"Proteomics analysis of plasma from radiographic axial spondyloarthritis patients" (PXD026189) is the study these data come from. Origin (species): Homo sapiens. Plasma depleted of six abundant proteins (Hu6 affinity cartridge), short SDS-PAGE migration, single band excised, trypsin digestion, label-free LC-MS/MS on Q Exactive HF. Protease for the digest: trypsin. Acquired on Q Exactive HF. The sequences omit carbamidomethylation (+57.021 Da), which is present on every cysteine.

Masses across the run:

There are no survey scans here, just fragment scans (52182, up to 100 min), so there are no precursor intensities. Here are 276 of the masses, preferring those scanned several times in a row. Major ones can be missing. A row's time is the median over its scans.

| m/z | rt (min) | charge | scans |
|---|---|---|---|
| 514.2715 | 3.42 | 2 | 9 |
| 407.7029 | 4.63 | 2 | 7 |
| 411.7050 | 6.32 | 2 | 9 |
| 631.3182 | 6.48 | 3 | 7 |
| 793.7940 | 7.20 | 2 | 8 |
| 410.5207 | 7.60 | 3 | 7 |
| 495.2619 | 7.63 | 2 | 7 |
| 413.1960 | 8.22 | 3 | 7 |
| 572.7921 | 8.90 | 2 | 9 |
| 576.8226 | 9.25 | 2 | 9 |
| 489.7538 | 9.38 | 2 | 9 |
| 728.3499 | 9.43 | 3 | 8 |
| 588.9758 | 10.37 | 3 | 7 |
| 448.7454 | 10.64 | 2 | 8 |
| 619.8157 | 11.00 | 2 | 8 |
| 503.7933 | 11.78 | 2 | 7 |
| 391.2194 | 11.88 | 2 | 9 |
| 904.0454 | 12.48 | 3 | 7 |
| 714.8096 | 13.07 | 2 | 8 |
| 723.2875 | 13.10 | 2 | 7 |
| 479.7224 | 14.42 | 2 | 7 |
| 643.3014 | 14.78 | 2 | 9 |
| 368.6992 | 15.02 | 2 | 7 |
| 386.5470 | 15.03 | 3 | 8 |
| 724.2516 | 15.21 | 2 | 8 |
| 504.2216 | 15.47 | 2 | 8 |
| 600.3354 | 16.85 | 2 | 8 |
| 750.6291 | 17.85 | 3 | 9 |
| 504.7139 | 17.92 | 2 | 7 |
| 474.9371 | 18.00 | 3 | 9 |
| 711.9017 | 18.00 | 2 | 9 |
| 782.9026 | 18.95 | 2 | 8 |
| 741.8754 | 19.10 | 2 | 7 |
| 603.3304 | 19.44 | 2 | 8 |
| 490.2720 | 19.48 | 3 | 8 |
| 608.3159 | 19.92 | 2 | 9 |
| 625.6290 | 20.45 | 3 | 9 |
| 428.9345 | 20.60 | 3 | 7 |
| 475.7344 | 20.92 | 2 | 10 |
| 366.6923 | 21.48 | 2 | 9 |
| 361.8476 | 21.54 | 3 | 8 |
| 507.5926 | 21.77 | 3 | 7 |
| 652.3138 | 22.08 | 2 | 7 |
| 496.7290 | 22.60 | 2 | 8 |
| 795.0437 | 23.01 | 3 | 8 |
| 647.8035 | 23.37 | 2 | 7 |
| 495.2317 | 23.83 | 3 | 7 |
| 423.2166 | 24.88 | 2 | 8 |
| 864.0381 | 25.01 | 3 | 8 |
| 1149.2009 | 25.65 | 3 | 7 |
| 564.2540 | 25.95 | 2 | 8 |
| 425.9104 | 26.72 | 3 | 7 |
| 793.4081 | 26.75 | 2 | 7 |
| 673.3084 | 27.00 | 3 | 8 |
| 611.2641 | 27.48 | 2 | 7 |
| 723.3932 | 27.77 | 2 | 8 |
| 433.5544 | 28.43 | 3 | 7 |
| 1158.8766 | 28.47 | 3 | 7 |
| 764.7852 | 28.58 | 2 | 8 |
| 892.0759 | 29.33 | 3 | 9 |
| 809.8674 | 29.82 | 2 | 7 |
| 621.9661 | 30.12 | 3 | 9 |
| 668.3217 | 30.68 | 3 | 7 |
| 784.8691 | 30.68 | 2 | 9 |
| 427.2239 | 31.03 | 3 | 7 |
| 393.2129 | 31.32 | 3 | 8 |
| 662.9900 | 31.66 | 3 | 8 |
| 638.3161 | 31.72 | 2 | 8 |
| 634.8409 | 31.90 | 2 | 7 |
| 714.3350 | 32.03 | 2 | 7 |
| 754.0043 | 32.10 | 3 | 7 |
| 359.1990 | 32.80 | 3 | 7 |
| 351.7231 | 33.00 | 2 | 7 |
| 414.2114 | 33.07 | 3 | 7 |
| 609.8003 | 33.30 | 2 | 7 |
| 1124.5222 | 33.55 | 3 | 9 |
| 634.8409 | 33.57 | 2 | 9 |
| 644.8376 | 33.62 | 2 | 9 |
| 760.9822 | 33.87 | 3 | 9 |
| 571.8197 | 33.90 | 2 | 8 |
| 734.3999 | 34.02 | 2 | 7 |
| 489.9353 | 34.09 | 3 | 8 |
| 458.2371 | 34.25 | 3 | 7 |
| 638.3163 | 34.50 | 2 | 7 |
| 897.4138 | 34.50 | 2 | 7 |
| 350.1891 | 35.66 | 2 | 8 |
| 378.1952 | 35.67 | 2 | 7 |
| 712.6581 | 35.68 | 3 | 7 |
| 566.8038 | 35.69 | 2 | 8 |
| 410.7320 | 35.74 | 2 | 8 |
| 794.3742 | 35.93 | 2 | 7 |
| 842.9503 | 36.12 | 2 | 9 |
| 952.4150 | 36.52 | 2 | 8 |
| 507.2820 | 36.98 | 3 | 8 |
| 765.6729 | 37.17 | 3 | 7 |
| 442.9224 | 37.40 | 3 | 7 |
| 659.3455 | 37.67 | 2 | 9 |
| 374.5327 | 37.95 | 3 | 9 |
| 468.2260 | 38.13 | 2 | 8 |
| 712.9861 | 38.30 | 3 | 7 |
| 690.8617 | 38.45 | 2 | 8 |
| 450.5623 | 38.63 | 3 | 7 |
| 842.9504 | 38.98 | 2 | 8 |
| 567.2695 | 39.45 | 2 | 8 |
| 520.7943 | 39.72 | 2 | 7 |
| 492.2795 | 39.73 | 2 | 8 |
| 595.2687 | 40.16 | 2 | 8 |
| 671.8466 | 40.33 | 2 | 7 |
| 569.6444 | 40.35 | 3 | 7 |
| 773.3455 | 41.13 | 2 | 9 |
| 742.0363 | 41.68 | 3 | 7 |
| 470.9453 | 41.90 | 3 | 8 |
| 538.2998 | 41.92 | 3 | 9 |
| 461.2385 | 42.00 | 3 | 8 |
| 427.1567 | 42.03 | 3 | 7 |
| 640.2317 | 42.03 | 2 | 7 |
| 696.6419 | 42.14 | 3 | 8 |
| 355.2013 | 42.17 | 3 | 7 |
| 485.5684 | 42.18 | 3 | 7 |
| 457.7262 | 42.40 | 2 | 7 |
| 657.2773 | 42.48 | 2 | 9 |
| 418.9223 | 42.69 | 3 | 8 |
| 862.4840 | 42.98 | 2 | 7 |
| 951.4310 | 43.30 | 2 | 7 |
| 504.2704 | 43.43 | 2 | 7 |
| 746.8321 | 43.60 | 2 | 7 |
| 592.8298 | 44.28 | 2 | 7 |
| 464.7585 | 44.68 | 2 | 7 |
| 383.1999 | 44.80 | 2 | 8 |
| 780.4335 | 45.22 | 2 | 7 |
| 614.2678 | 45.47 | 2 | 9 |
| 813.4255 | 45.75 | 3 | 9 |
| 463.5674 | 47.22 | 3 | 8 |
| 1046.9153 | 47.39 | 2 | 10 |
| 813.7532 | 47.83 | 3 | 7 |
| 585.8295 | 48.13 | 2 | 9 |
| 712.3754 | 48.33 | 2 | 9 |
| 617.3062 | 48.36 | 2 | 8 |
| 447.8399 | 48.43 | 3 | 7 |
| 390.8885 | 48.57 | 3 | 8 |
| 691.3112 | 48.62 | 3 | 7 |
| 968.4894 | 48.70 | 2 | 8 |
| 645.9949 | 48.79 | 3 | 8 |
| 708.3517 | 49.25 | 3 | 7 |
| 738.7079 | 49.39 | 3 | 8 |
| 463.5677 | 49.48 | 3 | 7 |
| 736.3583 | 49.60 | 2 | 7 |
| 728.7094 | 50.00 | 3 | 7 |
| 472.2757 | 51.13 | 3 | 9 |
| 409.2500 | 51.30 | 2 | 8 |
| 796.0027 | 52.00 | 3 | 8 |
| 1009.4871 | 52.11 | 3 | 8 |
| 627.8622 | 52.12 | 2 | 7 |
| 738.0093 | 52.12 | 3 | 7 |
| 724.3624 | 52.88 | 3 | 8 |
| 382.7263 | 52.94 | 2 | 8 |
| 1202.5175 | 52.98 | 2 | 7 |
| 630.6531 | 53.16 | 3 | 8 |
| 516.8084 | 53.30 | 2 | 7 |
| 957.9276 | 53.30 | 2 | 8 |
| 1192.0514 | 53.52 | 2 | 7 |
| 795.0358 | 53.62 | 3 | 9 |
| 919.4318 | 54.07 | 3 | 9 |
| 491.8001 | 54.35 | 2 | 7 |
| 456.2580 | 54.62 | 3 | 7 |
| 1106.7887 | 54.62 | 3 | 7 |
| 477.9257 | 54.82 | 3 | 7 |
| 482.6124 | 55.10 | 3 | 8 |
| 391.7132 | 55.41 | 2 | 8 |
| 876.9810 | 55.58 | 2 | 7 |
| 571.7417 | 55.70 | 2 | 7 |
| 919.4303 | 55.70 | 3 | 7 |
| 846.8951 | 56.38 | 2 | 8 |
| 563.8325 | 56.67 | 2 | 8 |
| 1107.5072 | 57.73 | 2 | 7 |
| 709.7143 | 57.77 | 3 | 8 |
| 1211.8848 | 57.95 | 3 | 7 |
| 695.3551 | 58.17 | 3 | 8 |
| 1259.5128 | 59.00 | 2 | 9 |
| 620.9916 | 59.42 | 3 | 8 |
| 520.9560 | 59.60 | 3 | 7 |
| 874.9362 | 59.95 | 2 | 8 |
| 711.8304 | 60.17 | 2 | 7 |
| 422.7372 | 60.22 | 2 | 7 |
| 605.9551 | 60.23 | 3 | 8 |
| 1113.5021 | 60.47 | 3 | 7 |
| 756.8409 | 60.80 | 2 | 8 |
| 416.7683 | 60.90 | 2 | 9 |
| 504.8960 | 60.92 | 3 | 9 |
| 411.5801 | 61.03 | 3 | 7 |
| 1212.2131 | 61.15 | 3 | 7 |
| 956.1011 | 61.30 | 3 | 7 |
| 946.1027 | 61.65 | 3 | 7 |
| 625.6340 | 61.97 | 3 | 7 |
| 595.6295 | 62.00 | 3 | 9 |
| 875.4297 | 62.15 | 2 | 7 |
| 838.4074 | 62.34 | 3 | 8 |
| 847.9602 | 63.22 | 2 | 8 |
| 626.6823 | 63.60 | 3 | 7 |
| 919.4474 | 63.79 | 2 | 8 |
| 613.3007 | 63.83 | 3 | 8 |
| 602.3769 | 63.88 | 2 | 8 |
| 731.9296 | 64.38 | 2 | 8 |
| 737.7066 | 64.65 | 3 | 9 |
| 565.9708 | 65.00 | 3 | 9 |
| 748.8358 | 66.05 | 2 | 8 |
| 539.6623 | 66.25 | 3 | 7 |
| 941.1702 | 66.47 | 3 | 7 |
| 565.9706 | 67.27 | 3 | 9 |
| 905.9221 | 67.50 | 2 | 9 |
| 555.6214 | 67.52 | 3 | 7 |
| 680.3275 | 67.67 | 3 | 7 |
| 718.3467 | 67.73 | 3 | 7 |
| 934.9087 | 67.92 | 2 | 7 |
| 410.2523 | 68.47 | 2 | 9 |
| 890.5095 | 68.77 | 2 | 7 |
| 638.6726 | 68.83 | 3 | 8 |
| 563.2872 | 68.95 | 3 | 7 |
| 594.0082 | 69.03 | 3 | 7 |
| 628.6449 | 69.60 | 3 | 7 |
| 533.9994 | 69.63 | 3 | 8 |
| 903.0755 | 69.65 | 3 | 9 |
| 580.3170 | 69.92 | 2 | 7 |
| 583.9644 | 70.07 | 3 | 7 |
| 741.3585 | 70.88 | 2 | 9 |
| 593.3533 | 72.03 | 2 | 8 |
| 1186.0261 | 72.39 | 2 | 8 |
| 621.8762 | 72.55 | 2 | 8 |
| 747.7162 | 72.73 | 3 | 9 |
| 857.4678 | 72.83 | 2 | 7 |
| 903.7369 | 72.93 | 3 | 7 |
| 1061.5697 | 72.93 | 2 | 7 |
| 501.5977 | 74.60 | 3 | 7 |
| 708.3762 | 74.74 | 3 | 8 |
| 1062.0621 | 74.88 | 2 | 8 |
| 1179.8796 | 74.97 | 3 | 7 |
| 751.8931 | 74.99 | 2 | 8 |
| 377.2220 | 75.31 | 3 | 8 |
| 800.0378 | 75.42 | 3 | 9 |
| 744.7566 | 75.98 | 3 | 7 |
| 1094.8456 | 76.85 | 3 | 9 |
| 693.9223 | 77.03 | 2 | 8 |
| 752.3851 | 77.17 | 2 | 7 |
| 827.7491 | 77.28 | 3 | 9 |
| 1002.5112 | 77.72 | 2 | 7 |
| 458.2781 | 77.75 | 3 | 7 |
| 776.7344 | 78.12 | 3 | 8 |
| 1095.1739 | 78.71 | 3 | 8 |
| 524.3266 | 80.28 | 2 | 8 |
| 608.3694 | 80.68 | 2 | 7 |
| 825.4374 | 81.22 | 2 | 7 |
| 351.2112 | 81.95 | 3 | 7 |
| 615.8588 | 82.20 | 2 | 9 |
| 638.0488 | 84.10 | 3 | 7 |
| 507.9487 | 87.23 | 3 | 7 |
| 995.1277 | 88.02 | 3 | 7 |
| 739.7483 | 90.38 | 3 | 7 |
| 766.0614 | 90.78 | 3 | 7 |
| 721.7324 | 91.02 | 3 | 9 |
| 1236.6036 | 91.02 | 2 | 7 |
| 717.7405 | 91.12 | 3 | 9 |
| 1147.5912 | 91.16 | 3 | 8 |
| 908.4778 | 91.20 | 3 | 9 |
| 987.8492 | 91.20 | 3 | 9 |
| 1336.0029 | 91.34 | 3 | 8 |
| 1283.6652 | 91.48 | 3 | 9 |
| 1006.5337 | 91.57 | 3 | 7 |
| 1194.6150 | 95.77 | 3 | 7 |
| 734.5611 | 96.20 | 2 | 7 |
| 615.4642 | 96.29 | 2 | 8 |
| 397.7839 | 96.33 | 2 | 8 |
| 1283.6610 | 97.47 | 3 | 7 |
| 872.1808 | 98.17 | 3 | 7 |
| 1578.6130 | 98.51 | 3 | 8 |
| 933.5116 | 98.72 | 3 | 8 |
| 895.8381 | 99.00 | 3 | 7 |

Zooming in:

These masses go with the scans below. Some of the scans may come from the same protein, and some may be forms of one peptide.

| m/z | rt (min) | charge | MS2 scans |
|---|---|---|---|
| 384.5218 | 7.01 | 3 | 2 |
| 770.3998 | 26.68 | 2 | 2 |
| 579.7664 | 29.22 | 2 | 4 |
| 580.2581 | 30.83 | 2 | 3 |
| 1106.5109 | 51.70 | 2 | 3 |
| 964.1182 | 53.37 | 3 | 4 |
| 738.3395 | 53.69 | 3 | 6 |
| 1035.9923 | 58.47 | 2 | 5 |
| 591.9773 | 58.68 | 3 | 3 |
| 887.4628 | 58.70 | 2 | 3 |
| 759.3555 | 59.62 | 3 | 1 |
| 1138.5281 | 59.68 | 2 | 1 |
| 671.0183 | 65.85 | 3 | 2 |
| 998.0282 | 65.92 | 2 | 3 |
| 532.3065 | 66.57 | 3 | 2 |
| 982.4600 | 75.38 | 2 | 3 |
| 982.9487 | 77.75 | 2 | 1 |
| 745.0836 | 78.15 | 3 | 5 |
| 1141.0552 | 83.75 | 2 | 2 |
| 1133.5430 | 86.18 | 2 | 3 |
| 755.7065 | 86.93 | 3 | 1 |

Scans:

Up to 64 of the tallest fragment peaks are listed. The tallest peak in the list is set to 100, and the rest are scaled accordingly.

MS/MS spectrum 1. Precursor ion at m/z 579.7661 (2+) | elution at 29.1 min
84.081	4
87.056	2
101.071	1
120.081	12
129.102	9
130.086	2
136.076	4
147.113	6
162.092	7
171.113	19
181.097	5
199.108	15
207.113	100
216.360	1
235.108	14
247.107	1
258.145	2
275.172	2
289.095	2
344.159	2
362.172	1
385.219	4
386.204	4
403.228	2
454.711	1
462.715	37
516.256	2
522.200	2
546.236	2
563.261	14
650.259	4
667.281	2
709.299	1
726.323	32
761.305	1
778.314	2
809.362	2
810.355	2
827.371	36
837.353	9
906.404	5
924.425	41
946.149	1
Suggested sequence: SFPTYCQQK [very high, 99%]
Ions assigned: 147.11 y1 | 275.17 y2 | 403.23 y3 | 563.26 y4 | 726.32 y5 | 827.37 y6 | 924.43 y7 | 462.72 y7++ | 235.11 b2 | 129.10 y1-H2O | 130.09 y1-NH3 | 258.15 y2-NH3 | 385.22 y3-H2O | 386.20 y3-NH3 | 546.24 y4-NH3 | 709.30 y5-NH3 | 809.36 y6-H2O | 207.11 a2 | 171.11 internal-PT-CO | 181.10 internal-PT-H2O | 199.11 internal-PT | 289.10 internal-CQ | 344.16 internal-PTY-H2O | 362.17 internal-PTY | 522.20 internal-PTYC | 650.26 internal-PTYCQ | 778.31 internal-PTYCQQ | 84.08 immonium K-NH3 | 101.07 immonium Q | 120.08 immonium F | 136.08 immonium Y

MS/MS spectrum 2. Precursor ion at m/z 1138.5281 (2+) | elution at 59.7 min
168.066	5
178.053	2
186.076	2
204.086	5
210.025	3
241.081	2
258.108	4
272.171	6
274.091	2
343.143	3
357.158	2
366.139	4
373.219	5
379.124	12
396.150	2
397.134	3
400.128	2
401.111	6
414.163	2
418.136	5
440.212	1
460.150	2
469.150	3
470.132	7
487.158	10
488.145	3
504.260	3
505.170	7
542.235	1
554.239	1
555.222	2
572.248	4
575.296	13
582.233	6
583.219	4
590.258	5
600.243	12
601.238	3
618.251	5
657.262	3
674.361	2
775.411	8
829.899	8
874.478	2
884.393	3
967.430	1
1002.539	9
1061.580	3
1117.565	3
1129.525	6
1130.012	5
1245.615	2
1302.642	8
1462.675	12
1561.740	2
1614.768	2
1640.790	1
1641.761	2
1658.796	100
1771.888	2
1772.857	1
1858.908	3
Suggested sequence: QECSIPVCGQDQVTVAMTPR [very high, 99%]
Ions assigned: 272.17 y2 | 373.22 y3 | 504.26 y4 | 575.30 y5 | 674.36 y6 | 775.41 y7 | 874.48 y8 | 1002.54 y9 | 1117.57 y10 | 1245.62 y11 | 1302.64 y12 | 1462.68 y13 | 1561.74 y14 | 1658.80 y15 | 829.90 y15++ | 1771.89 y16 | 1858.91 y17 | 258.11 b2 | 418.14 b3 | 505.17 b4 | 618.25 b5 | 1640.79 y15-H2O | 1641.76 y15-NH3 | 241.08 b2-NH3 | 400.13 b3-H2O | 401.11 b3-NH3 | 487.16 b4-H2O | 488.15 b4-NH3 | 600.24 b5-H2O | 590.26 a5 | 1129.53 prec-H2O++ | 1130.01 prec-NH3++ | 357.16 internal-PVC | 542.24 internal-PVCGQ | 657.26 internal-PVCGQD

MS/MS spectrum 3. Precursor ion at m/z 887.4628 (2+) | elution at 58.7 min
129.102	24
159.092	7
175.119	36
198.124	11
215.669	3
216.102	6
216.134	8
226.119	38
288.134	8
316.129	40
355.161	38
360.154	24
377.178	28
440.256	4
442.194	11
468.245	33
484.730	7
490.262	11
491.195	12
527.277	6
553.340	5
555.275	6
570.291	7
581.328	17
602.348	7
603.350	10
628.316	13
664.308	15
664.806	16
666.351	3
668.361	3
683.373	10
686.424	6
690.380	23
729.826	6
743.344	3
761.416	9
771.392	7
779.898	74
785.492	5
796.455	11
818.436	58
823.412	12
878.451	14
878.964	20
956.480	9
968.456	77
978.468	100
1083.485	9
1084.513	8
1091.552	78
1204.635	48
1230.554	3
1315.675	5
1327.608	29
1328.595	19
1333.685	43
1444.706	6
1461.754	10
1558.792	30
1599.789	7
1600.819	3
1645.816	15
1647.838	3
Suggested sequence: KSPQELLCGASLISDR [very high, 99%]
Ions assigned: 175.12 y1 | 377.18 y3 | 490.26 y4 | 603.35 y5 | 690.38 y6 | 761.42 y7 | 818.44 y8 | 978.47 y9 | 1091.55 y10 | 1204.64 y11 | 1333.69 y12 | 1558.79 y14 | 779.90 y14++ | 1645.82 y15 | 823.41 y15++ | 216.13 b2 | 570.29 b5 | 683.37 b6 | 796.46 b7 | 956.48 b8 | 360.15 y3-NH3 | 1315.68 y12-H2O | 1444.71 y13-NH3 | 771.39 y14-NH3++ | 198.12 b2-H2O | 666.35 b6-NH3 | 878.45 prec-H2O++ | 226.12 internal-PQ | 355.16 internal-PQE | 442.19 internal-SPQE | 468.25 internal-PQEL | 581.33 internal-PQELL

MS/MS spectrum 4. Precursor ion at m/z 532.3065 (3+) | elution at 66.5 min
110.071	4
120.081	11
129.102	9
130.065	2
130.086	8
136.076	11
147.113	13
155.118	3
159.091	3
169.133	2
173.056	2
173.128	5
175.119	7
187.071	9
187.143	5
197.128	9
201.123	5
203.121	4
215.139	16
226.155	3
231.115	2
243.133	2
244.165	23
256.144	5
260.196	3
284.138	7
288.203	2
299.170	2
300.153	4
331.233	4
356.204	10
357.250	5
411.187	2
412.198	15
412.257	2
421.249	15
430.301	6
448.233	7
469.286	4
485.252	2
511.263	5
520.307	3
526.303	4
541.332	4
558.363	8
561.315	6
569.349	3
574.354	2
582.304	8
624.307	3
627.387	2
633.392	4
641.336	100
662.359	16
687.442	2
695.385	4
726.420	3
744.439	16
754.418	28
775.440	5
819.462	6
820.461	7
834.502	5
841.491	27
Suggested sequence: RAQLGDLPWQVAIK [very high, 99%]
Ions assigned: 147.11 y1 | 260.20 y2 | 331.23 y3 | 430.30 y4 | 558.36 y5 | 744.44 y6 | 841.49 y7 | 421.25 y7++ | 356.20 b3 | 469.29 b4 | 526.30 b5 | 641.34 b6 | 754.42 b7 | 129.10 y1-H2O | 130.09 y1-NH3 | 541.33 y5-NH3 | 624.31 b6-NH3 | 726.42 a7 | 173.06 internal-GD | 256.14 internal-PW-CO | 284.14 internal-PW | 299.17 internal-QLG | 412.20 internal-PWQ | 412.26 internal-QVAI | 485.25 internal-WQVA | 511.26 internal-PWQV | 582.30 internal-PWQVA | 695.39 internal-PWQVAI | 159.09 immonium W

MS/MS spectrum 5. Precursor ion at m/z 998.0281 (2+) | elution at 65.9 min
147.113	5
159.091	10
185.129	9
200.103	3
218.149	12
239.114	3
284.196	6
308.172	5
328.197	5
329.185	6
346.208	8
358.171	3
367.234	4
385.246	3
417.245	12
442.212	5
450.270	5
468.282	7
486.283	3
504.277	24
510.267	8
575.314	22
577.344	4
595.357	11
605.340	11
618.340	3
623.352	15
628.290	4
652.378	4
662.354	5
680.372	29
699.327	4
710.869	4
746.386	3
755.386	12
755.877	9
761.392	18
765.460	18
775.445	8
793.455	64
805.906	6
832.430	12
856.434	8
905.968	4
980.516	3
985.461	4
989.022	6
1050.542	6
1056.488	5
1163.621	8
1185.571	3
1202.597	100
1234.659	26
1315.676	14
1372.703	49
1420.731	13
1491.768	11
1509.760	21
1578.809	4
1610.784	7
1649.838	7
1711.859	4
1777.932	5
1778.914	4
Suggested sequence: LAVTTHGLPCLAWASAQAK [very high, 99%]
Ions assigned: 147.11 y1 | 218.15 y2 | 346.21 y3 | 417.25 y4 | 504.28 y5 | 575.31 y6 | 761.39 y7 | 832.43 y8 | 1202.60 y11 | 1315.68 y12 | 1372.70 y13 | 1509.76 y14 | 755.39 y14++ | 805.91 y15++ | 1711.86 y16 | 856.43 y16++ | 905.97 y17++ | 185.13 b2 | 284.20 b3 | 385.25 b4 | 623.35 b6 | 680.37 b7 | 793.46 b8 | 1050.54 b10 | 1163.62 b11 | 1234.66 b12 | 1420.73 b13 | 710.87 b13++ | 1491.77 b14 | 746.39 b14++ | 1578.81 b15 | 1649.84 b16 | 328.20 y3-H2O | 329.19 y3-NH3 | 1185.57 y11-NH3 | 367.23 b4-H2O | 468.28 b5-H2O | 605.34 b6-H2O | 662.35 b7-H2O | 775.45 b8-H2O | 595.36 a6 | 652.38 a7 | 765.46 a8 | 989.02 prec-H2O++ | 200.10 internal-AQ | 239.11 internal-TH | 308.17 internal-HGL | 358.17 internal-ASAQ | 442.21 internal-PCLA | 628.29 internal-PCLAW | 699.33 internal-PCLAWA | 159.09 immonium W

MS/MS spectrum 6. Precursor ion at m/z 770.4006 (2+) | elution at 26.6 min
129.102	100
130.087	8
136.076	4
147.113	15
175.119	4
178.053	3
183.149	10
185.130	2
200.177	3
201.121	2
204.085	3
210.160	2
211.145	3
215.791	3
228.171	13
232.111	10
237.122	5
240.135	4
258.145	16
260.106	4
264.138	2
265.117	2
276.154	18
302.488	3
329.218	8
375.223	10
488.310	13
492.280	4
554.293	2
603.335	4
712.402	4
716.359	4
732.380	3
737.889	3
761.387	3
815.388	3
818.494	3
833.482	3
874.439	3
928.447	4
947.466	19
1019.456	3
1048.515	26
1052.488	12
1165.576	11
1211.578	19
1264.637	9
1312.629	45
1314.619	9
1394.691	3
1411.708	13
Suggested sequence: KVTYTSQEDLVEK [very high, 99%]
Ions assigned: 147.11 y1 | 276.15 y2 | 375.22 y3 | 488.31 y4 | 603.34 y5 | 732.38 y6 | 947.47 y8 | 1048.52 y9 | 1211.58 y10 | 1312.63 y11 | 1411.71 y12 | 228.17 b2 | 329.22 b3 | 492.28 b4 | 1052.49 b9 | 1165.58 b10 | 1264.64 b11 | 129.10 y1-H2O | 130.09 y1-NH3 | 258.15 y2-H2O | 210.16 b2-H2O | 211.15 b2-NH3 | 200.18 a2 | 761.39 prec-H2O++ | 201.12 internal-VT | 237.12 internal-TY-CO | 265.12 internal-TY | 136.08 immonium Y

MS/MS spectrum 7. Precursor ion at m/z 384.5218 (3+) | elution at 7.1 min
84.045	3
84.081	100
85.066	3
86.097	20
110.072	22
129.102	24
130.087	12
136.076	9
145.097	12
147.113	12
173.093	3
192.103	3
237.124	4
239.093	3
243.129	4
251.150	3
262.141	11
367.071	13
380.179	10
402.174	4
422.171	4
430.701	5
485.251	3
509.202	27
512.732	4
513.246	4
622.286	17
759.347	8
Suggested sequence: KYTHLSCDK [very high, 99%]
Ions assigned: 147.11 y1 | 262.14 y2 | 422.17 y3 | 509.20 y4 | 622.29 y5 | 759.35 y6 | 380.18 y6++ | 430.70 y7++ | 129.10 y1-H2O | 130.09 y1-NH3 | 513.25 b4-NH3 | 251.15 internal-HL | 84.08 immonium K-NH3 | 86.10 immonium L/I | 110.07 immonium H | 136.08 immonium Y

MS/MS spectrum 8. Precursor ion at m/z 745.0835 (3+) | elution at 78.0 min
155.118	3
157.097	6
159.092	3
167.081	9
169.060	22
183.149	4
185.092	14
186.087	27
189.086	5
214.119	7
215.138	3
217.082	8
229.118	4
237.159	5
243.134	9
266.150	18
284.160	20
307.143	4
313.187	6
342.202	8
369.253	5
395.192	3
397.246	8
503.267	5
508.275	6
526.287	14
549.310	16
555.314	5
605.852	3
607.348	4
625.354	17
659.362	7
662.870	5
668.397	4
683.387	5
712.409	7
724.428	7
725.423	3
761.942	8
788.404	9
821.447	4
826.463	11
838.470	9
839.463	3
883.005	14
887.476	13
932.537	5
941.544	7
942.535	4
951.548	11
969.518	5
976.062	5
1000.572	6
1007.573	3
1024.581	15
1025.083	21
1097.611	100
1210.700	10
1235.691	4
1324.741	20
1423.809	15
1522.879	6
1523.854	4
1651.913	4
Suggested sequence: GQPSVLQ(deam)VVNLPIVERPVCK [very high, 99%]
Ions assigned: 307.14 y2 | 503.27 y4 | 659.36 y5 | 788.40 y6 | 887.48 y7 | 1097.61 y9 | 549.31 y9++ | 1210.70 y10 | 605.85 y10++ | 1324.74 y11 | 662.87 y11++ | 1423.81 y12 | 712.41 y12++ | 1522.88 y13 | 761.94 y13++ | 1651.91 y14 | 826.46 y14++ | 883.01 y15++ | 932.54 y16++ | 976.06 y17++ | 1024.58 y18++ | 683.39 y18+++ | 186.09 b2 | 169.06 b2-NH3 | 157.10 internal-PS-CO | 167.08 internal-PS-H2O | 185.09 internal-PS | 214.12 internal-VN | 215.14 internal-LQ(deam)-CO | 229.12 internal-Q(deam)V | 243.13 internal-LQ(deam) | 266.15 internal-PSV-H2O | 284.16 internal-PSV | 313.19 internal-VVN | 342.20 internal-VLQ(deam) | 397.25 internal-PSVL | 526.29 internal-PSVLQ(deam) | 625.35 internal-PSVLQ(deam)V | 1025.08 y18++ M+1

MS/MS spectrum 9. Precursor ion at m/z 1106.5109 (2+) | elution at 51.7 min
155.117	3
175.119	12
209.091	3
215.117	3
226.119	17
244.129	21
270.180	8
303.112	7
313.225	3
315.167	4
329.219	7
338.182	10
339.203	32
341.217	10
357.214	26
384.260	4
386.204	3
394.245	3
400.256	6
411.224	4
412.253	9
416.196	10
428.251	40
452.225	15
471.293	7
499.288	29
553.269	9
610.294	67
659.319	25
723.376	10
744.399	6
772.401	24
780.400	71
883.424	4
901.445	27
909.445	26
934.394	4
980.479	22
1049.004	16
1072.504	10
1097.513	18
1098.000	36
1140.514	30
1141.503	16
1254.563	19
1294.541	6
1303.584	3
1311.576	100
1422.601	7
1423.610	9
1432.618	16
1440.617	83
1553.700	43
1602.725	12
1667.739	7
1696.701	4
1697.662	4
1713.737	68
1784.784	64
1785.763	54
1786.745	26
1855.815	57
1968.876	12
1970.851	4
Suggested sequence: DKLAACLEGNCAEGLGTNYR [very high, 99%]
Ions assigned: 175.12 y1 | 338.18 y2 | 452.23 y3 | 553.27 y4 | 610.29 y5 | 723.38 y6 | 780.40 y7 | 909.45 y8 | 980.48 y9 | 1140.51 y10 | 1254.56 y11 | 1311.58 y12 | 1440.62 y13 | 1553.70 y14 | 1713.74 y15 | 1784.78 y16 | 1855.82 y17 | 1968.88 y18 | 1049.00 y19++ | 244.13 b2 | 357.21 b3 | 428.25 b4 | 499.29 b5 | 659.32 b6 | 772.40 b7 | 901.45 b8 | 1072.50 b10 | 1303.58 b12 | 1432.62 b13 | 1602.73 b15 | 1294.54 y12-NH3 | 1422.60 y13-H2O | 1696.70 y15-NH3 | 226.12 b2-H2O | 339.20 b3-H2O | 411.22 b4-NH3 | 329.22 a3 | 400.26 a4 | 471.29 a5 | 1097.51 prec-H2O++ | 1098.00 prec-NH3++ | 303.11 internal-AAC | 313.23 internal-KLA | 384.26 internal-KLAA | 386.20 internal-LGTN | 416.20 internal-LAAC | 1423.61 y13-H2O M+1

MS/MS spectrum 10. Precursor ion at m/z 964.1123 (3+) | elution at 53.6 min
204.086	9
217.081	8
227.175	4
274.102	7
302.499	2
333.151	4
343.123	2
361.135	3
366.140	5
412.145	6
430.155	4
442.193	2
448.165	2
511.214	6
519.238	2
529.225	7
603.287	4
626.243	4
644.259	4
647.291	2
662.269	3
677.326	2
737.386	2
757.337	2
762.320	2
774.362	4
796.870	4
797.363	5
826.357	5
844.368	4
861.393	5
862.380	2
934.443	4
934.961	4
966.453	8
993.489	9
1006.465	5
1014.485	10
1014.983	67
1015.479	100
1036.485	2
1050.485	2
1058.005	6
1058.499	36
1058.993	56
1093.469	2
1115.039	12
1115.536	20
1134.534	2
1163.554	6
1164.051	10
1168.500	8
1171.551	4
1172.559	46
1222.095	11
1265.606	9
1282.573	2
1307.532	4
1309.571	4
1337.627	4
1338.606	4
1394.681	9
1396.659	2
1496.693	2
Suggested sequence: SEGSSVN(deam)LSPPLEQCVPDRGQQYQ(deam)GR [very low, 35%] or SEGSSVN(deam)LSPPLEQCVPDRGQ(deam)QYQGR [very low, 35%] or SEGSSVN(deam)LSPPLEQCVPDRGQQ(deam)YQGR [very low, 30%]
These differ only in where the modification sits.
Ions assigned (first sequence): 993.49 y8 | 603.29 y10++ | 796.87 y13++ | 861.39 y14++ | 966.45 y16++ | 1014.98 y17++ | 1058.50 y18++ | 1115.04 y19++ | 1172.56 y20++ | 1222.10 y21++ | 1265.61 y22++ | 1337.63 y24++ | 217.08 b2 | 274.10 b3 | 361.14 b4 | 448.17 b5 | 662.27 b7 | 862.38 b9 | 1006.47 y17-NH3++ | 1163.55 y20-H2O++ | 1164.05 y20-NH3++ | 343.12 b4-H2O | 430.16 b5-H2O | 529.23 b6-H2O | 644.26 b7-H2O | 757.34 b8-H2O | 844.37 b9-H2O | 1015.48 y17++ M+1 | 1058.99 y18++ M+1 | 1115.54 y19++ M+1

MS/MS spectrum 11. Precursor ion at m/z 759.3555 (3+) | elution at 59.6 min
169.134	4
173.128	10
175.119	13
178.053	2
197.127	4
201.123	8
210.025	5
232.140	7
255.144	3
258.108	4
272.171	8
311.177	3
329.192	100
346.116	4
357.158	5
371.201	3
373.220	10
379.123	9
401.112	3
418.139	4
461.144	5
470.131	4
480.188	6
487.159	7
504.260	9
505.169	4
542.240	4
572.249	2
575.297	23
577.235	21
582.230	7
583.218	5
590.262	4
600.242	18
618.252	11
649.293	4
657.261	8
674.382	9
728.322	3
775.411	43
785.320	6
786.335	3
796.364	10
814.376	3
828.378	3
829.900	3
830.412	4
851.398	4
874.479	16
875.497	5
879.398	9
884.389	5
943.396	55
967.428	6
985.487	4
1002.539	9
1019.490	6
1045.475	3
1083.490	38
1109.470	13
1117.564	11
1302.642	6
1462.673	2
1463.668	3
Same neutral mass as scan 2, at another charge and at about the same time. Shared peaks include scan 2's y5, y7, y8, y9, y10, y12, y13 and y15++.
Suggested sequence: QECSIPVCGQDQVTVAMTPR [very high, 99%]
Ions assigned: 175.12 y1 | 272.17 y2 | 373.22 y3 | 504.26 y4 | 575.30 y5 | 775.41 y7 | 874.48 y8 | 1002.54 y9 | 1117.56 y10 | 1302.64 y12 | 1462.67 y13 | 829.90 y15++ | 258.11 b2 | 418.14 b3 | 505.17 b4 | 618.25 b5 | 814.38 b7 | 255.14 y2-NH3 | 401.11 b3-NH3 | 487.16 b4-H2O | 600.24 b5-H2O | 796.36 b7-H2O | 590.26 a5 | 346.12 internal-CGQ | 357.16 internal-PVC | 461.14 internal-CGQD | 542.24 internal-PVCGQ | 657.26 internal-PVCGQD | 1463.67 y13 M+1

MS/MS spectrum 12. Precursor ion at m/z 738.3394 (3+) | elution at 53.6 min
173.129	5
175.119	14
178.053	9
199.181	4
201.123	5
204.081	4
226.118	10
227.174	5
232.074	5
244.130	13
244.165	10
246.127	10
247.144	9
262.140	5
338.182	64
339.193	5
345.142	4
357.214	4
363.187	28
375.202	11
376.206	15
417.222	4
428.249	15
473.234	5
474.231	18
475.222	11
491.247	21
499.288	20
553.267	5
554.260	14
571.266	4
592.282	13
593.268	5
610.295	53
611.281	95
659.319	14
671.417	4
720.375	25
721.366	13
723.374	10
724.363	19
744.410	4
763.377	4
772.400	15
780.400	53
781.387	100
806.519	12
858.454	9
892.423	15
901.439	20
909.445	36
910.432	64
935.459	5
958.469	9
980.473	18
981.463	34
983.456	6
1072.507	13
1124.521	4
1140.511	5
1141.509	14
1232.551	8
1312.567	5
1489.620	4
Relative to scan 9, the neutral mass is about 0.99 Da heavier. Shared peaks include that scan's b4, b5, b6, b7, b8, b10, y1 and y2. Moved by the same mass: scan 9's y4 to 554.26, y5 to 611.28, y6 to 724.36, y7 to 781.39, y8 to 910.43.
Suggested sequence: DKLAACLEGNCAEGLGTN(deam)YR [high, 95%]
Ions assigned: 175.12 y1 | 338.18 y2 | 554.26 y4 | 611.28 y5 | 724.36 y6 | 781.39 y7 | 910.43 y8 | 981.46 y9 | 1141.51 y10 | 1312.57 y12 | 244.13 b2 | 357.21 b3 | 428.25 b4 | 499.29 b5 | 659.32 b6 | 772.40 b7 | 901.44 b8 | 958.47 b9 | 1072.51 b10 | 1232.55 b11 | 1489.62 b14 | 593.27 y5-H2O | 763.38 y7-H2O | 892.42 y8-H2O | 226.12 b2-H2O | 744.41 a7 | 204.08 internal-AC-CO | 232.07 internal-AC

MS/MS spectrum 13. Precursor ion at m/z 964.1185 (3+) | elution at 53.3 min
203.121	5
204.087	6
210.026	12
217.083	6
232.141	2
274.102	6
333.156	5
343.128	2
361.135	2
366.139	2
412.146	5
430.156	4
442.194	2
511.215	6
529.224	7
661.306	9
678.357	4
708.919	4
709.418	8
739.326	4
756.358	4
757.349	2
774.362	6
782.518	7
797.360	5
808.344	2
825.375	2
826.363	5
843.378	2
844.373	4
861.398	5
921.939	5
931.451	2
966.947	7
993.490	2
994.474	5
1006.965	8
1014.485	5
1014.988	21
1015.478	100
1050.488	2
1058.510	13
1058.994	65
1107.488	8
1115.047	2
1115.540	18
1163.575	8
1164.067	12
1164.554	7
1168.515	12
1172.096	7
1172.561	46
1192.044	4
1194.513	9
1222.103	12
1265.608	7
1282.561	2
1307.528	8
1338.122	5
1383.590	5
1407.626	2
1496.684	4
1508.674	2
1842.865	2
Suggested sequence: SEGSSVNLSPPLEQCVPDRGQ(deam)QYQ(deam)GR [very low, 25%] or SEGSSVNLSPPLEQCVPDRGQQ(deam)YQ(deam)GR [very low, 25%] or SEGSSVNLSPPLEQCVPDRGQ(deam)Q(deam)YQGR [very low, 20%] or SEGSSVNLSPPLEQ(deam)CVPDRGQQYQ(deam)GR [very low, 5%]
These differ only in where the modification sits.
Ions assigned (first sequence): 232.14 y2 | 994.47 y8 | 797.36 y13++ | 966.95 y16++ | 1015.48 y17++ | 1058.99 y18++ | 1115.54 y19++ | 1172.56 y20++ | 1222.10 y21++ | 1265.61 y22++ | 217.08 b2 | 274.10 b3 | 361.14 b4 | 774.36 b8 | 861.40 b9 | 1006.97 y17-NH3++ | 1050.49 y18-NH3++ | 343.13 b4-H2O | 430.16 b5-H2O | 529.22 b6-H2O | 756.36 b8-H2O | 844.37 b9-NH3

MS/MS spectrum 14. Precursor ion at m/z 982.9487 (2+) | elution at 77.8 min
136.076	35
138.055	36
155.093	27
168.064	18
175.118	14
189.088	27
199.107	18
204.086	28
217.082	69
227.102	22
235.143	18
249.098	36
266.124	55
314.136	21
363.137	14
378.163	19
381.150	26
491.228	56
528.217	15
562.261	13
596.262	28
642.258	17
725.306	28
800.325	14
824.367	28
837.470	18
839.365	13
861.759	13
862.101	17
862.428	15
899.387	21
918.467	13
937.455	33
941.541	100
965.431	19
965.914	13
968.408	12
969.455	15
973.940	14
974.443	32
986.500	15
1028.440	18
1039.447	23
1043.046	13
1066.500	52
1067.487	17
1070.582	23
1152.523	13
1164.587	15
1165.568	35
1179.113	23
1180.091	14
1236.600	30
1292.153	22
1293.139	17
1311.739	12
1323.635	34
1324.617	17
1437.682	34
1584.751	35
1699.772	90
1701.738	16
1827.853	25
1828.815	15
Suggested sequence: HQDFNSAVQ(deam)LVENFCR [very high, 99%]
Ions assigned: 175.12 y1 | 596.26 y4 | 725.31 y5 | 824.37 y6 | 937.46 y7 | 1066.50 y8 | 1165.57 y9 | 1236.60 y10 | 1323.64 y11 | 1437.68 y12 | 1584.75 y13 | 1699.77 y14 | 1827.85 y15 | 266.12 b2 | 381.15 b3 | 528.22 b4 | 642.26 b5 | 800.33 b7 | 899.39 b8 | 1028.44 b9 | 249.10 b2-NH3 | 363.14 b3-H2O | 562.26 b10-H2O++ | 973.94 prec-H2O++ | 974.44 prec-NH3++

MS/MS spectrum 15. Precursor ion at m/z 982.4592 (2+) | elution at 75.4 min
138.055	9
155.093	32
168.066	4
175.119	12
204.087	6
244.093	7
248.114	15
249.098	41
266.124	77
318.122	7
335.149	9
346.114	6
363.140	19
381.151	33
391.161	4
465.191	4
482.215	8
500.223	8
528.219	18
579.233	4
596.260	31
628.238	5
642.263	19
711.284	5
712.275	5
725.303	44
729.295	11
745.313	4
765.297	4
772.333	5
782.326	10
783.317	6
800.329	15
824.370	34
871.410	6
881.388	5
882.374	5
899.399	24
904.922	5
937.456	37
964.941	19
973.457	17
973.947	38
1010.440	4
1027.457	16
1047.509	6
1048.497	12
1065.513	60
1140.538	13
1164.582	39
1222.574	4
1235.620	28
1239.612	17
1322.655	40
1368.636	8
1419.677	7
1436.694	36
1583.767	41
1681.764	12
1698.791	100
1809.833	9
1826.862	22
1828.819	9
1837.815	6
Relative to scan 14, this peptide measures about 0.98 Da lighter. The peaks in common include that scan's b5, b7, b8, y1, y4, y5, y6 and y7. Moved by the same mass: scan 14's b9 to 1027.46, y8 to 1065.51, y9 to 1164.58, y10 to 1235.62, y11 to 1322.66.
Suggested sequence: HQDFNSAVQLVENFCR [very high, 99%]
Ions assigned: 175.12 y1 | 335.15 y2 | 482.22 y3 | 596.26 y4 | 725.30 y5 | 824.37 y6 | 937.46 y7 | 1065.51 y8 | 1164.58 y9 | 1235.62 y10 | 1322.66 y11 | 1436.69 y12 | 1583.77 y13 | 1698.79 y14 | 1826.86 y15 | 266.12 b2 | 381.15 b3 | 528.22 b4 | 642.26 b5 | 729.30 b6 | 800.33 b7 | 899.40 b8 | 1027.46 b9 | 1140.54 b10 | 1239.61 b11 | 318.12 y2-NH3 | 465.19 y3-NH3 | 579.23 y4-NH3 | 1047.51 y8-H2O | 1419.68 y12-NH3 | 1681.76 y14-NH3 | 1809.83 y15-NH3 | 904.92 y15-H2O++ | 248.11 b2-H2O | 249.10 b2-NH3 | 363.14 b3-H2O | 711.28 b6-H2O | 712.28 b6-NH3 | 782.33 b7-H2O | 881.39 b8-H2O | 882.37 b8-NH3 | 1010.44 b9-NH3 | 1222.57 b11-NH3 | 500.22 a4 | 772.33 a7 | 871.41 a8 | 973.46 prec-H2O++ | 973.95 prec-NH3++ | 244.09 internal-QD | 391.16 internal-QDF

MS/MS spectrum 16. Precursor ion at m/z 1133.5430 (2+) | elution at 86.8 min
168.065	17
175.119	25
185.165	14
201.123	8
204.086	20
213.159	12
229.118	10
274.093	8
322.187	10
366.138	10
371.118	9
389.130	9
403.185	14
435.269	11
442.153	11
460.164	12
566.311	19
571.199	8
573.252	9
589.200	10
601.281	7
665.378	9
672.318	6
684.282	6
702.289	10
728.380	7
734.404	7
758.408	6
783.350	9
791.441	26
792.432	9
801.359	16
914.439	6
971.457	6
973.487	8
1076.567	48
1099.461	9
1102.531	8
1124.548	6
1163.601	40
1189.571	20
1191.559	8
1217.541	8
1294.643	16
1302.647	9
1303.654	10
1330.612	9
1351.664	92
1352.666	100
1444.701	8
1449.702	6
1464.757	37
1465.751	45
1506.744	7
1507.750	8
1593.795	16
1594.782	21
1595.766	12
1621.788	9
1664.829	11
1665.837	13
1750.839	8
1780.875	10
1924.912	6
Suggested sequence: IVEGSDAEIGMSPWQVMLFR at M+1 [high, 90%]
Ions assigned: 175.12 y1 | 322.19 y2 | 435.27 y3 | 566.31 y4 | 665.38 y5 | 1076.57 y8 | 1163.60 y9 | 1294.64 y10 | 1351.66 y11 | 1464.76 y12 | 1593.80 y13 | 1664.83 y14 | 213.16 b2 | 601.28 b6 | 672.32 b7 | 801.36 b8 | 914.44 b9 | 971.46 b10 | 783.35 b8-H2O | 185.17 a2 | 1124.55 prec-NH3++ | 201.12 internal-VE-CO | 229.12 internal-VE | 389.13 internal-EGSD | 1352.67 y11 M+1 | 1465.75 y12 M+1 | 1665.84 y14 M+1

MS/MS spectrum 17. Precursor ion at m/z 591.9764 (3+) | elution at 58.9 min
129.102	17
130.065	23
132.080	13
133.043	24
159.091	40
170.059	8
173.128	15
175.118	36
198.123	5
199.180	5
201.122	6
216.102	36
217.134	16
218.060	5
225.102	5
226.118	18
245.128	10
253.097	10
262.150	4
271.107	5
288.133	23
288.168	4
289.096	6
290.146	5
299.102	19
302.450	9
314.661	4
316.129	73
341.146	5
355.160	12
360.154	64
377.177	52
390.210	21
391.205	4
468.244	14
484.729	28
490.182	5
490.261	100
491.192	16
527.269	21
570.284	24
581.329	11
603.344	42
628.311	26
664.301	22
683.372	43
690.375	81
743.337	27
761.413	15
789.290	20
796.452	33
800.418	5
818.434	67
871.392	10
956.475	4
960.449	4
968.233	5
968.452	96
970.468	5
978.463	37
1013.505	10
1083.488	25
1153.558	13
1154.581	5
The same neutral mass as scan 3, in a different charge state and at about the same time. The peaks in common include that scan's y1, y3, y4, y5, y6, y7, y8 and y9.
Suggested sequence: KSPQELLCGASLISDR [very high, 99%]
Ions assigned: 175.12 y1 | 290.15 y2 | 377.18 y3 | 490.26 y4 | 603.34 y5 | 690.38 y6 | 761.41 y7 | 818.43 y8 | 978.46 y9 | 570.28 b5 | 683.37 b6 | 796.45 b7 | 1013.51 b9 | 360.15 y3-NH3 | 960.45 y9-H2O | 198.12 b2-H2O | 1153.56 b11-H2O | 173.13 internal-SL-CO | 201.12 internal-SL | 218.06 internal-CG | 226.12 internal-PQ | 289.10 internal-CGA | 355.16 internal-PQE | 468.24 internal-PQEL | 581.33 internal-PQELL | 133.04 immonium C(cam)

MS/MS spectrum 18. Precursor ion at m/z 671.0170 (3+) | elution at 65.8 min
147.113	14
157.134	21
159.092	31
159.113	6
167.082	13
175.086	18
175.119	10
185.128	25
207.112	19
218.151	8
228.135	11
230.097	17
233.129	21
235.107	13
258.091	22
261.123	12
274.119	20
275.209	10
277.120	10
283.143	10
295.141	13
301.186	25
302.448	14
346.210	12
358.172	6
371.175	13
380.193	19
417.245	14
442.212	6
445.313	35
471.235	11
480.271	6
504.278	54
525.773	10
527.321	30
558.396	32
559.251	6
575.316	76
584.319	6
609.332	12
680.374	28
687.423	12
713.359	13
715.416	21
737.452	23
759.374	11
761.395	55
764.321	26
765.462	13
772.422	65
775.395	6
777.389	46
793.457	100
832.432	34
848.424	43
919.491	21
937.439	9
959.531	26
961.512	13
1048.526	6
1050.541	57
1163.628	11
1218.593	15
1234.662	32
Against scan 5, this peptide measures about 15.99 Da heavier. The peaks in common include that scan's b11, b12, y1, y2, y3, y4, y5 and y6. Moved by the same mass: scan 5's y7 to 777.39, y8 to 848.42, y11 to 1218.59.
Suggested sequence: LAVTTHGLPCLAW(ox)ASAQAK [high, 90%]
Ions assigned: 147.11 y1 | 218.15 y2 | 346.21 y3 | 417.25 y4 | 504.28 y5 | 575.32 y6 | 777.39 y7 | 848.42 y8 | 961.51 y9 | 1218.59 y11 | 185.13 b2 | 680.37 b7 | 793.46 b8 | 1050.54 b10 | 525.77 b10++ | 1163.63 b11 | 1234.66 b12 | 759.37 y7-H2O | 380.19 y7-H2O++ | 157.13 a2 | 765.46 a8 | 230.10 internal-PC-CO | 258.09 internal-PC | 274.12 internal-AW(ox) | 358.17 internal-ASAQ | 371.18 internal-LPC | 442.21 internal-PCLA | 159.09 immonium W

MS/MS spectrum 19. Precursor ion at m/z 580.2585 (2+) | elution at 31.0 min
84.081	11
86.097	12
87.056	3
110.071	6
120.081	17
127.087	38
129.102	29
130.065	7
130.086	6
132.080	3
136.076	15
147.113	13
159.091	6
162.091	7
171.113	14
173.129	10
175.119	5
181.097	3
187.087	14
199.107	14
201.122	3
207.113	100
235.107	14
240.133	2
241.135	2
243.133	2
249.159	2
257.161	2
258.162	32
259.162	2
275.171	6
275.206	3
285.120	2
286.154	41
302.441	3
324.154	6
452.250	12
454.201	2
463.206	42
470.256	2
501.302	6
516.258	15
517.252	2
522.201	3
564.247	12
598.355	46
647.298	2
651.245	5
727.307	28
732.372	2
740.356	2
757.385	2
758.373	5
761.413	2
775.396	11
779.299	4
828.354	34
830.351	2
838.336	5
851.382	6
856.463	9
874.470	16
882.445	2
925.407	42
Relative to scan 1, this peptide measures about 0.98 Da heavier. Recurring here: scan 1's b2, y1 and y2. Shifted by that mass, divided by the ion's charge: that scan's y4 to 564.25, y5 to 727.31, y6 to 828.35, y7 to 925.41, y7++ to 463.21.
Suggested sequence: SFPTYCQ(deam)QK [very high, 99%]
Ions assigned: 147.11 y1 | 275.17 y2 | 564.25 y4 | 727.31 y5 | 828.35 y6 | 925.41 y7 | 463.21 y7++ | 235.11 b2 | 129.10 y1-H2O | 130.09 y1-NH3 | 257.16 y2-H2O | 454.20 y7-H2O++ | 207.11 a2 | 171.11 internal-PT-CO | 181.10 internal-PT-H2O | 199.11 internal-PT | 522.20 internal-PTYC | 651.25 internal-PTYCQ(deam) | 779.30 internal-PTYCQ(deam)Q | 84.08 immonium K-NH3 | 120.08 immonium F | 136.08 immonium Y

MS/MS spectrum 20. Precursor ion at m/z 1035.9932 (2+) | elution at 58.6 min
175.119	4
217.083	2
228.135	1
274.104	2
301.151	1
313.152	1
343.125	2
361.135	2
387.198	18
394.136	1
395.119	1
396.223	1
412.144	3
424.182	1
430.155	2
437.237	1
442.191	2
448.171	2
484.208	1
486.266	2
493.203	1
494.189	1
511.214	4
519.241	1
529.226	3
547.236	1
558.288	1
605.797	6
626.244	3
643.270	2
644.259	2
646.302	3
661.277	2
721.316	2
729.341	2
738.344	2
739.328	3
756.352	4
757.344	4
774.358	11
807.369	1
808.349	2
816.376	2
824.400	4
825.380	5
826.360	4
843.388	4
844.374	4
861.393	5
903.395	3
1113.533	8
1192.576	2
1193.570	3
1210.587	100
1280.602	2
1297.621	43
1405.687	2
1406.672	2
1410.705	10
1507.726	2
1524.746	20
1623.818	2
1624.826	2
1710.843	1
Suggested sequence: SEGSSVNLSPPLEQCVPDR [very high, 99%]
Ions assigned: 175.12 y1 | 387.20 y3 | 486.27 y4 | 646.30 y5 | 903.40 y7 | 1113.53 y9 | 1210.59 y10 | 605.80 y10++ | 1410.71 y12 | 1524.75 y13 | 1623.82 y14 | 1710.84 y15 | 217.08 b2 | 274.10 b3 | 361.14 b4 | 448.17 b5 | 547.24 b6 | 661.28 b7 | 774.36 b8 | 861.39 b9 | 1297.62 b13 | 1192.58 y10-H2O | 1193.57 y10-NH3 | 1507.73 y13-NH3 | 343.13 b4-H2O | 430.16 b5-H2O | 529.23 b6-H2O | 643.27 b7-H2O | 644.26 b7-NH3 | 756.35 b8-H2O | 843.39 b9-H2O | 844.37 b9-NH3 | 1280.60 b13-NH3 | 519.24 a6 | 228.14 internal-NL | 301.15 internal-SVN | 437.24 internal-PPLE | 1624.83 y14 M+1

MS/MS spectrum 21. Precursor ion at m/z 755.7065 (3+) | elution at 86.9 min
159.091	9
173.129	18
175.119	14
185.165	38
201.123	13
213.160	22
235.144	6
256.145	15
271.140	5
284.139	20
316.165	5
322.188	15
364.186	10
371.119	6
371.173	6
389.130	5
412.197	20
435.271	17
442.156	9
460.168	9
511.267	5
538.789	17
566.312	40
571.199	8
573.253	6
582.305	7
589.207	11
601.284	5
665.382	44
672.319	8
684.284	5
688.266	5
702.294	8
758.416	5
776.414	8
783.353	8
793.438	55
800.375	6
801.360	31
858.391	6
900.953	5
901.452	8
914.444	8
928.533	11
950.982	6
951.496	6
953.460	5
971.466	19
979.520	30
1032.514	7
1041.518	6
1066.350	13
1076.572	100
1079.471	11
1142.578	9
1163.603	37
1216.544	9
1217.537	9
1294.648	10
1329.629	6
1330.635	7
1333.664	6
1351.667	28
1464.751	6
Suggested sequence: IVEGSDAEIGMSPWQVMLFR [very high, 99%]
Ions assigned: 175.12 y1 | 322.19 y2 | 435.27 y3 | 566.31 y4 | 665.38 y5 | 793.44 y6 | 979.52 y7 | 1076.57 y8 | 538.79 y8++ | 1163.60 y9 | 582.31 y9++ | 1294.65 y10 | 1351.67 y11 | 1464.75 y12 | 213.16 b2 | 601.28 b6 | 672.32 b7 | 801.36 b8 | 914.44 b9 | 971.47 b10 | 776.41 y6-NH3 | 1333.66 y11-H2O | 783.35 b8-H2O | 953.46 b10-H2O | 185.17 a2 | 256.15 internal-PW-CO | 284.14 internal-PW | 371.17 internal-SPW | 389.13 internal-EGSD | 412.20 internal-PWQ | 511.27 internal-PWQV | 159.09 immonium W

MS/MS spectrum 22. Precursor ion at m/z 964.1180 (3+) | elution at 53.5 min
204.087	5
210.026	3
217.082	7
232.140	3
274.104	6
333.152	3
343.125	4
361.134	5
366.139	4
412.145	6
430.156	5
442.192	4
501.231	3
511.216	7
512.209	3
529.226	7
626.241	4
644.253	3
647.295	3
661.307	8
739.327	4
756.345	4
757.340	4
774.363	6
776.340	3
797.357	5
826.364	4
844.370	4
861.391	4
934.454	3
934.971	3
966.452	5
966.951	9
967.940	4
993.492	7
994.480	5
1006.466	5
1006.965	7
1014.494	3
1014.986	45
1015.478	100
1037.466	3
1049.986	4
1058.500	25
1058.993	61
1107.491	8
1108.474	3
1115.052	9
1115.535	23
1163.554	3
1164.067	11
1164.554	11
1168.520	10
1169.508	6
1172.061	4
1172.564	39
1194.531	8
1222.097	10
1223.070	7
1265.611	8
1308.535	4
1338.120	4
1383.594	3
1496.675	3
Suggested sequence: SEGSSVNLSPPLEQ(deam)CVPDRGQQYQ(deam)GR [very low, 20%] or SEGSSVNLSPPLEQ(deam)CVPDRGQ(deam)QYQGR [very low, 20%] or SEGSSVNLSPPLEQ(deam)CVPDRGQQ(deam)YQGR [very low, 15%] or SEGSSVNLSPPLEQCVPDRGQ(deam)QYQ(deam)GR [very low, 10%]
These differ only in where the modification sits.
Ions assigned (first sequence): 232.14 y2 | 993.49 y8 | 797.36 y13++ | 966.95 y16++ | 1015.48 y17++ | 1058.99 y18++ | 1115.54 y19++ | 1172.56 y20++ | 1222.10 y21++ | 1265.61 y22++ | 217.08 b2 | 274.10 b3 | 361.13 b4 | 774.36 b8 | 861.39 b9 | 1006.47 y17-H2O++ | 1006.97 y17-NH3++ | 1049.99 y18-H2O++ | 1163.55 y20-H2O++ | 343.13 b4-H2O | 430.16 b5-H2O | 529.23 b6-H2O | 644.25 b7-NH3 | 756.35 b8-H2O | 757.34 b8-NH3 | 844.37 b9-NH3

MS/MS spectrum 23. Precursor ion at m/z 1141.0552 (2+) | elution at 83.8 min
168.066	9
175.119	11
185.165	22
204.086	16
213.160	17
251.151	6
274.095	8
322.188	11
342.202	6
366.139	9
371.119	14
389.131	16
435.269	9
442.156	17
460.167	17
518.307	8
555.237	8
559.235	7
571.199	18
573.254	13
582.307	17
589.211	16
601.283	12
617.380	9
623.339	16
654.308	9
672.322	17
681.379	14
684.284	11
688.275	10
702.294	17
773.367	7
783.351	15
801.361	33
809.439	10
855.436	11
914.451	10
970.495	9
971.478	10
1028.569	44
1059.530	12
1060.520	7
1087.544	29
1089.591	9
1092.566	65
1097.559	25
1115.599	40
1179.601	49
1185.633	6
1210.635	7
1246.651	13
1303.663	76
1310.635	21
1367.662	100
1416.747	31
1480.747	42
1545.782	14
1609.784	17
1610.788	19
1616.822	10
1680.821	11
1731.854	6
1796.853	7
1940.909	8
Against scan 21, this peptide measures about 16.00 Da heavier. The peaks in common include scan 21's b6, b7, b8, b9, b10, y1, y2 and y3. Shifted by that mass: that scan's y4 to 582.31, y5 to 681.38, y6 to 809.44, y8 to 1092.57, y9 to 1179.60.
Suggested sequence: IVEGSDAEIGMSPWQVM(ox)LFR [very high, 99%]
Ions assigned: 175.12 y1 | 322.19 y2 | 435.27 y3 | 582.31 y4 | 681.38 y5 | 809.44 y6 | 1092.57 y8 | 1179.60 y9 | 1310.64 y10 | 1367.66 y11 | 1480.75 y12 | 1609.78 y13 | 1680.82 y14 | 213.16 b2 | 342.20 b3 | 601.28 b6 | 672.32 b7 | 801.36 b8 | 914.45 b9 | 971.48 b10 | 518.31 y4-CH4SO | 617.38 y5-CH4SO | 1028.57 y8-CH4SO | 1115.60 y9-CH4SO | 1303.66 y11-CH4SO | 1416.75 y12-CH4SO | 1545.78 y13-CH4SO | 1616.82 y14-CH4SO | 1731.85 y15-CH4SO | 654.31 b7-H2O | 783.35 b8-H2O | 185.17 a2 | 773.37 a8 | 389.13 internal-EGSD | 1610.79 y13 M+1

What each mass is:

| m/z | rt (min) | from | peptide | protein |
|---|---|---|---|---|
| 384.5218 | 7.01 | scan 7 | KYTHLSCDK | CFI |
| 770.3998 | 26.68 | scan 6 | KVTYTSQEDLVEK | CFI |
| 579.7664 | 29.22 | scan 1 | SFPTYCQQK | CFI |
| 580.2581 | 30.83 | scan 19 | SFPTYCQ(deam)QK | CFI |
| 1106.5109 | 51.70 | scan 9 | DKLAACLEGNCAEGLGTNYR | F2 |
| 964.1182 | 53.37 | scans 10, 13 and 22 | SEGSSVN(deam)LSPPLEQCVPDRGQQYQ(deam)GR (site uncertain) | F2 |
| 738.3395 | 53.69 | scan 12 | DKLAACLEGNCAEGLGTN(deam)YR | F2 |
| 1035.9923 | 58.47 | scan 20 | SEGSSVNLSPPLEQCVPDR | F2 |
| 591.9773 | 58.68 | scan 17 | KSPQELLCGASLISDR | F2 |
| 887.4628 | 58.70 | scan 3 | KSPQELLCGASLISDR | F2 |
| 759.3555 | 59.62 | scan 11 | QECSIPVCGQDQVTVAMTPR | F2 |
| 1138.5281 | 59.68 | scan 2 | QECSIPVCGQDQVTVAMTPR | F2 |
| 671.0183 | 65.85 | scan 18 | LAVTTHGLPCLAW(ox)ASAQAK | F2 |
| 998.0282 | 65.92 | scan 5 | LAVTTHGLPCLAWASAQAK | F2 |
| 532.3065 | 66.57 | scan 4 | RAQLGDLPWQVAIK | CFI |
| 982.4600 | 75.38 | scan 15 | HQDFNSAVQLVENFCR | F2 |
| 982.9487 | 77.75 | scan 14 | HQDFNSAVQ(deam)LVENFCR | F2 |
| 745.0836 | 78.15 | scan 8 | GQPSVLQ(deam)VVNLPIVERPVCK | F2 |
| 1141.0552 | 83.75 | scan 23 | IVEGSDAEIGMSPWQVM(ox)LFR | F2 |
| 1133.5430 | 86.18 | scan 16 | IVEGSDAEIGMSPWQVMLFR at M+1 | F2 |
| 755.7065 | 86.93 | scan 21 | IVEGSDAEIGMSPWQVMLFR | F2 |

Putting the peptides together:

- Scans 1, 4, 6, 7 and 19: 4 peptides of Complement factor I (CFI, P05156). These scans cover residues 19-31, 37-45, 81-89 and 345-358 of its 583 residues.
- Scans 2, 3, 5, 8, 9, 10, 11, 12, 14, 15, 16, 17, 18, 20, 21 and 23: 9 peptides of Prothrombin (F2, P00734). These scans cover residues 98-117, 179-243, 248-263, 364-399 and 518-537 of its 622 residues. Scans 13 and 22 may belong here too.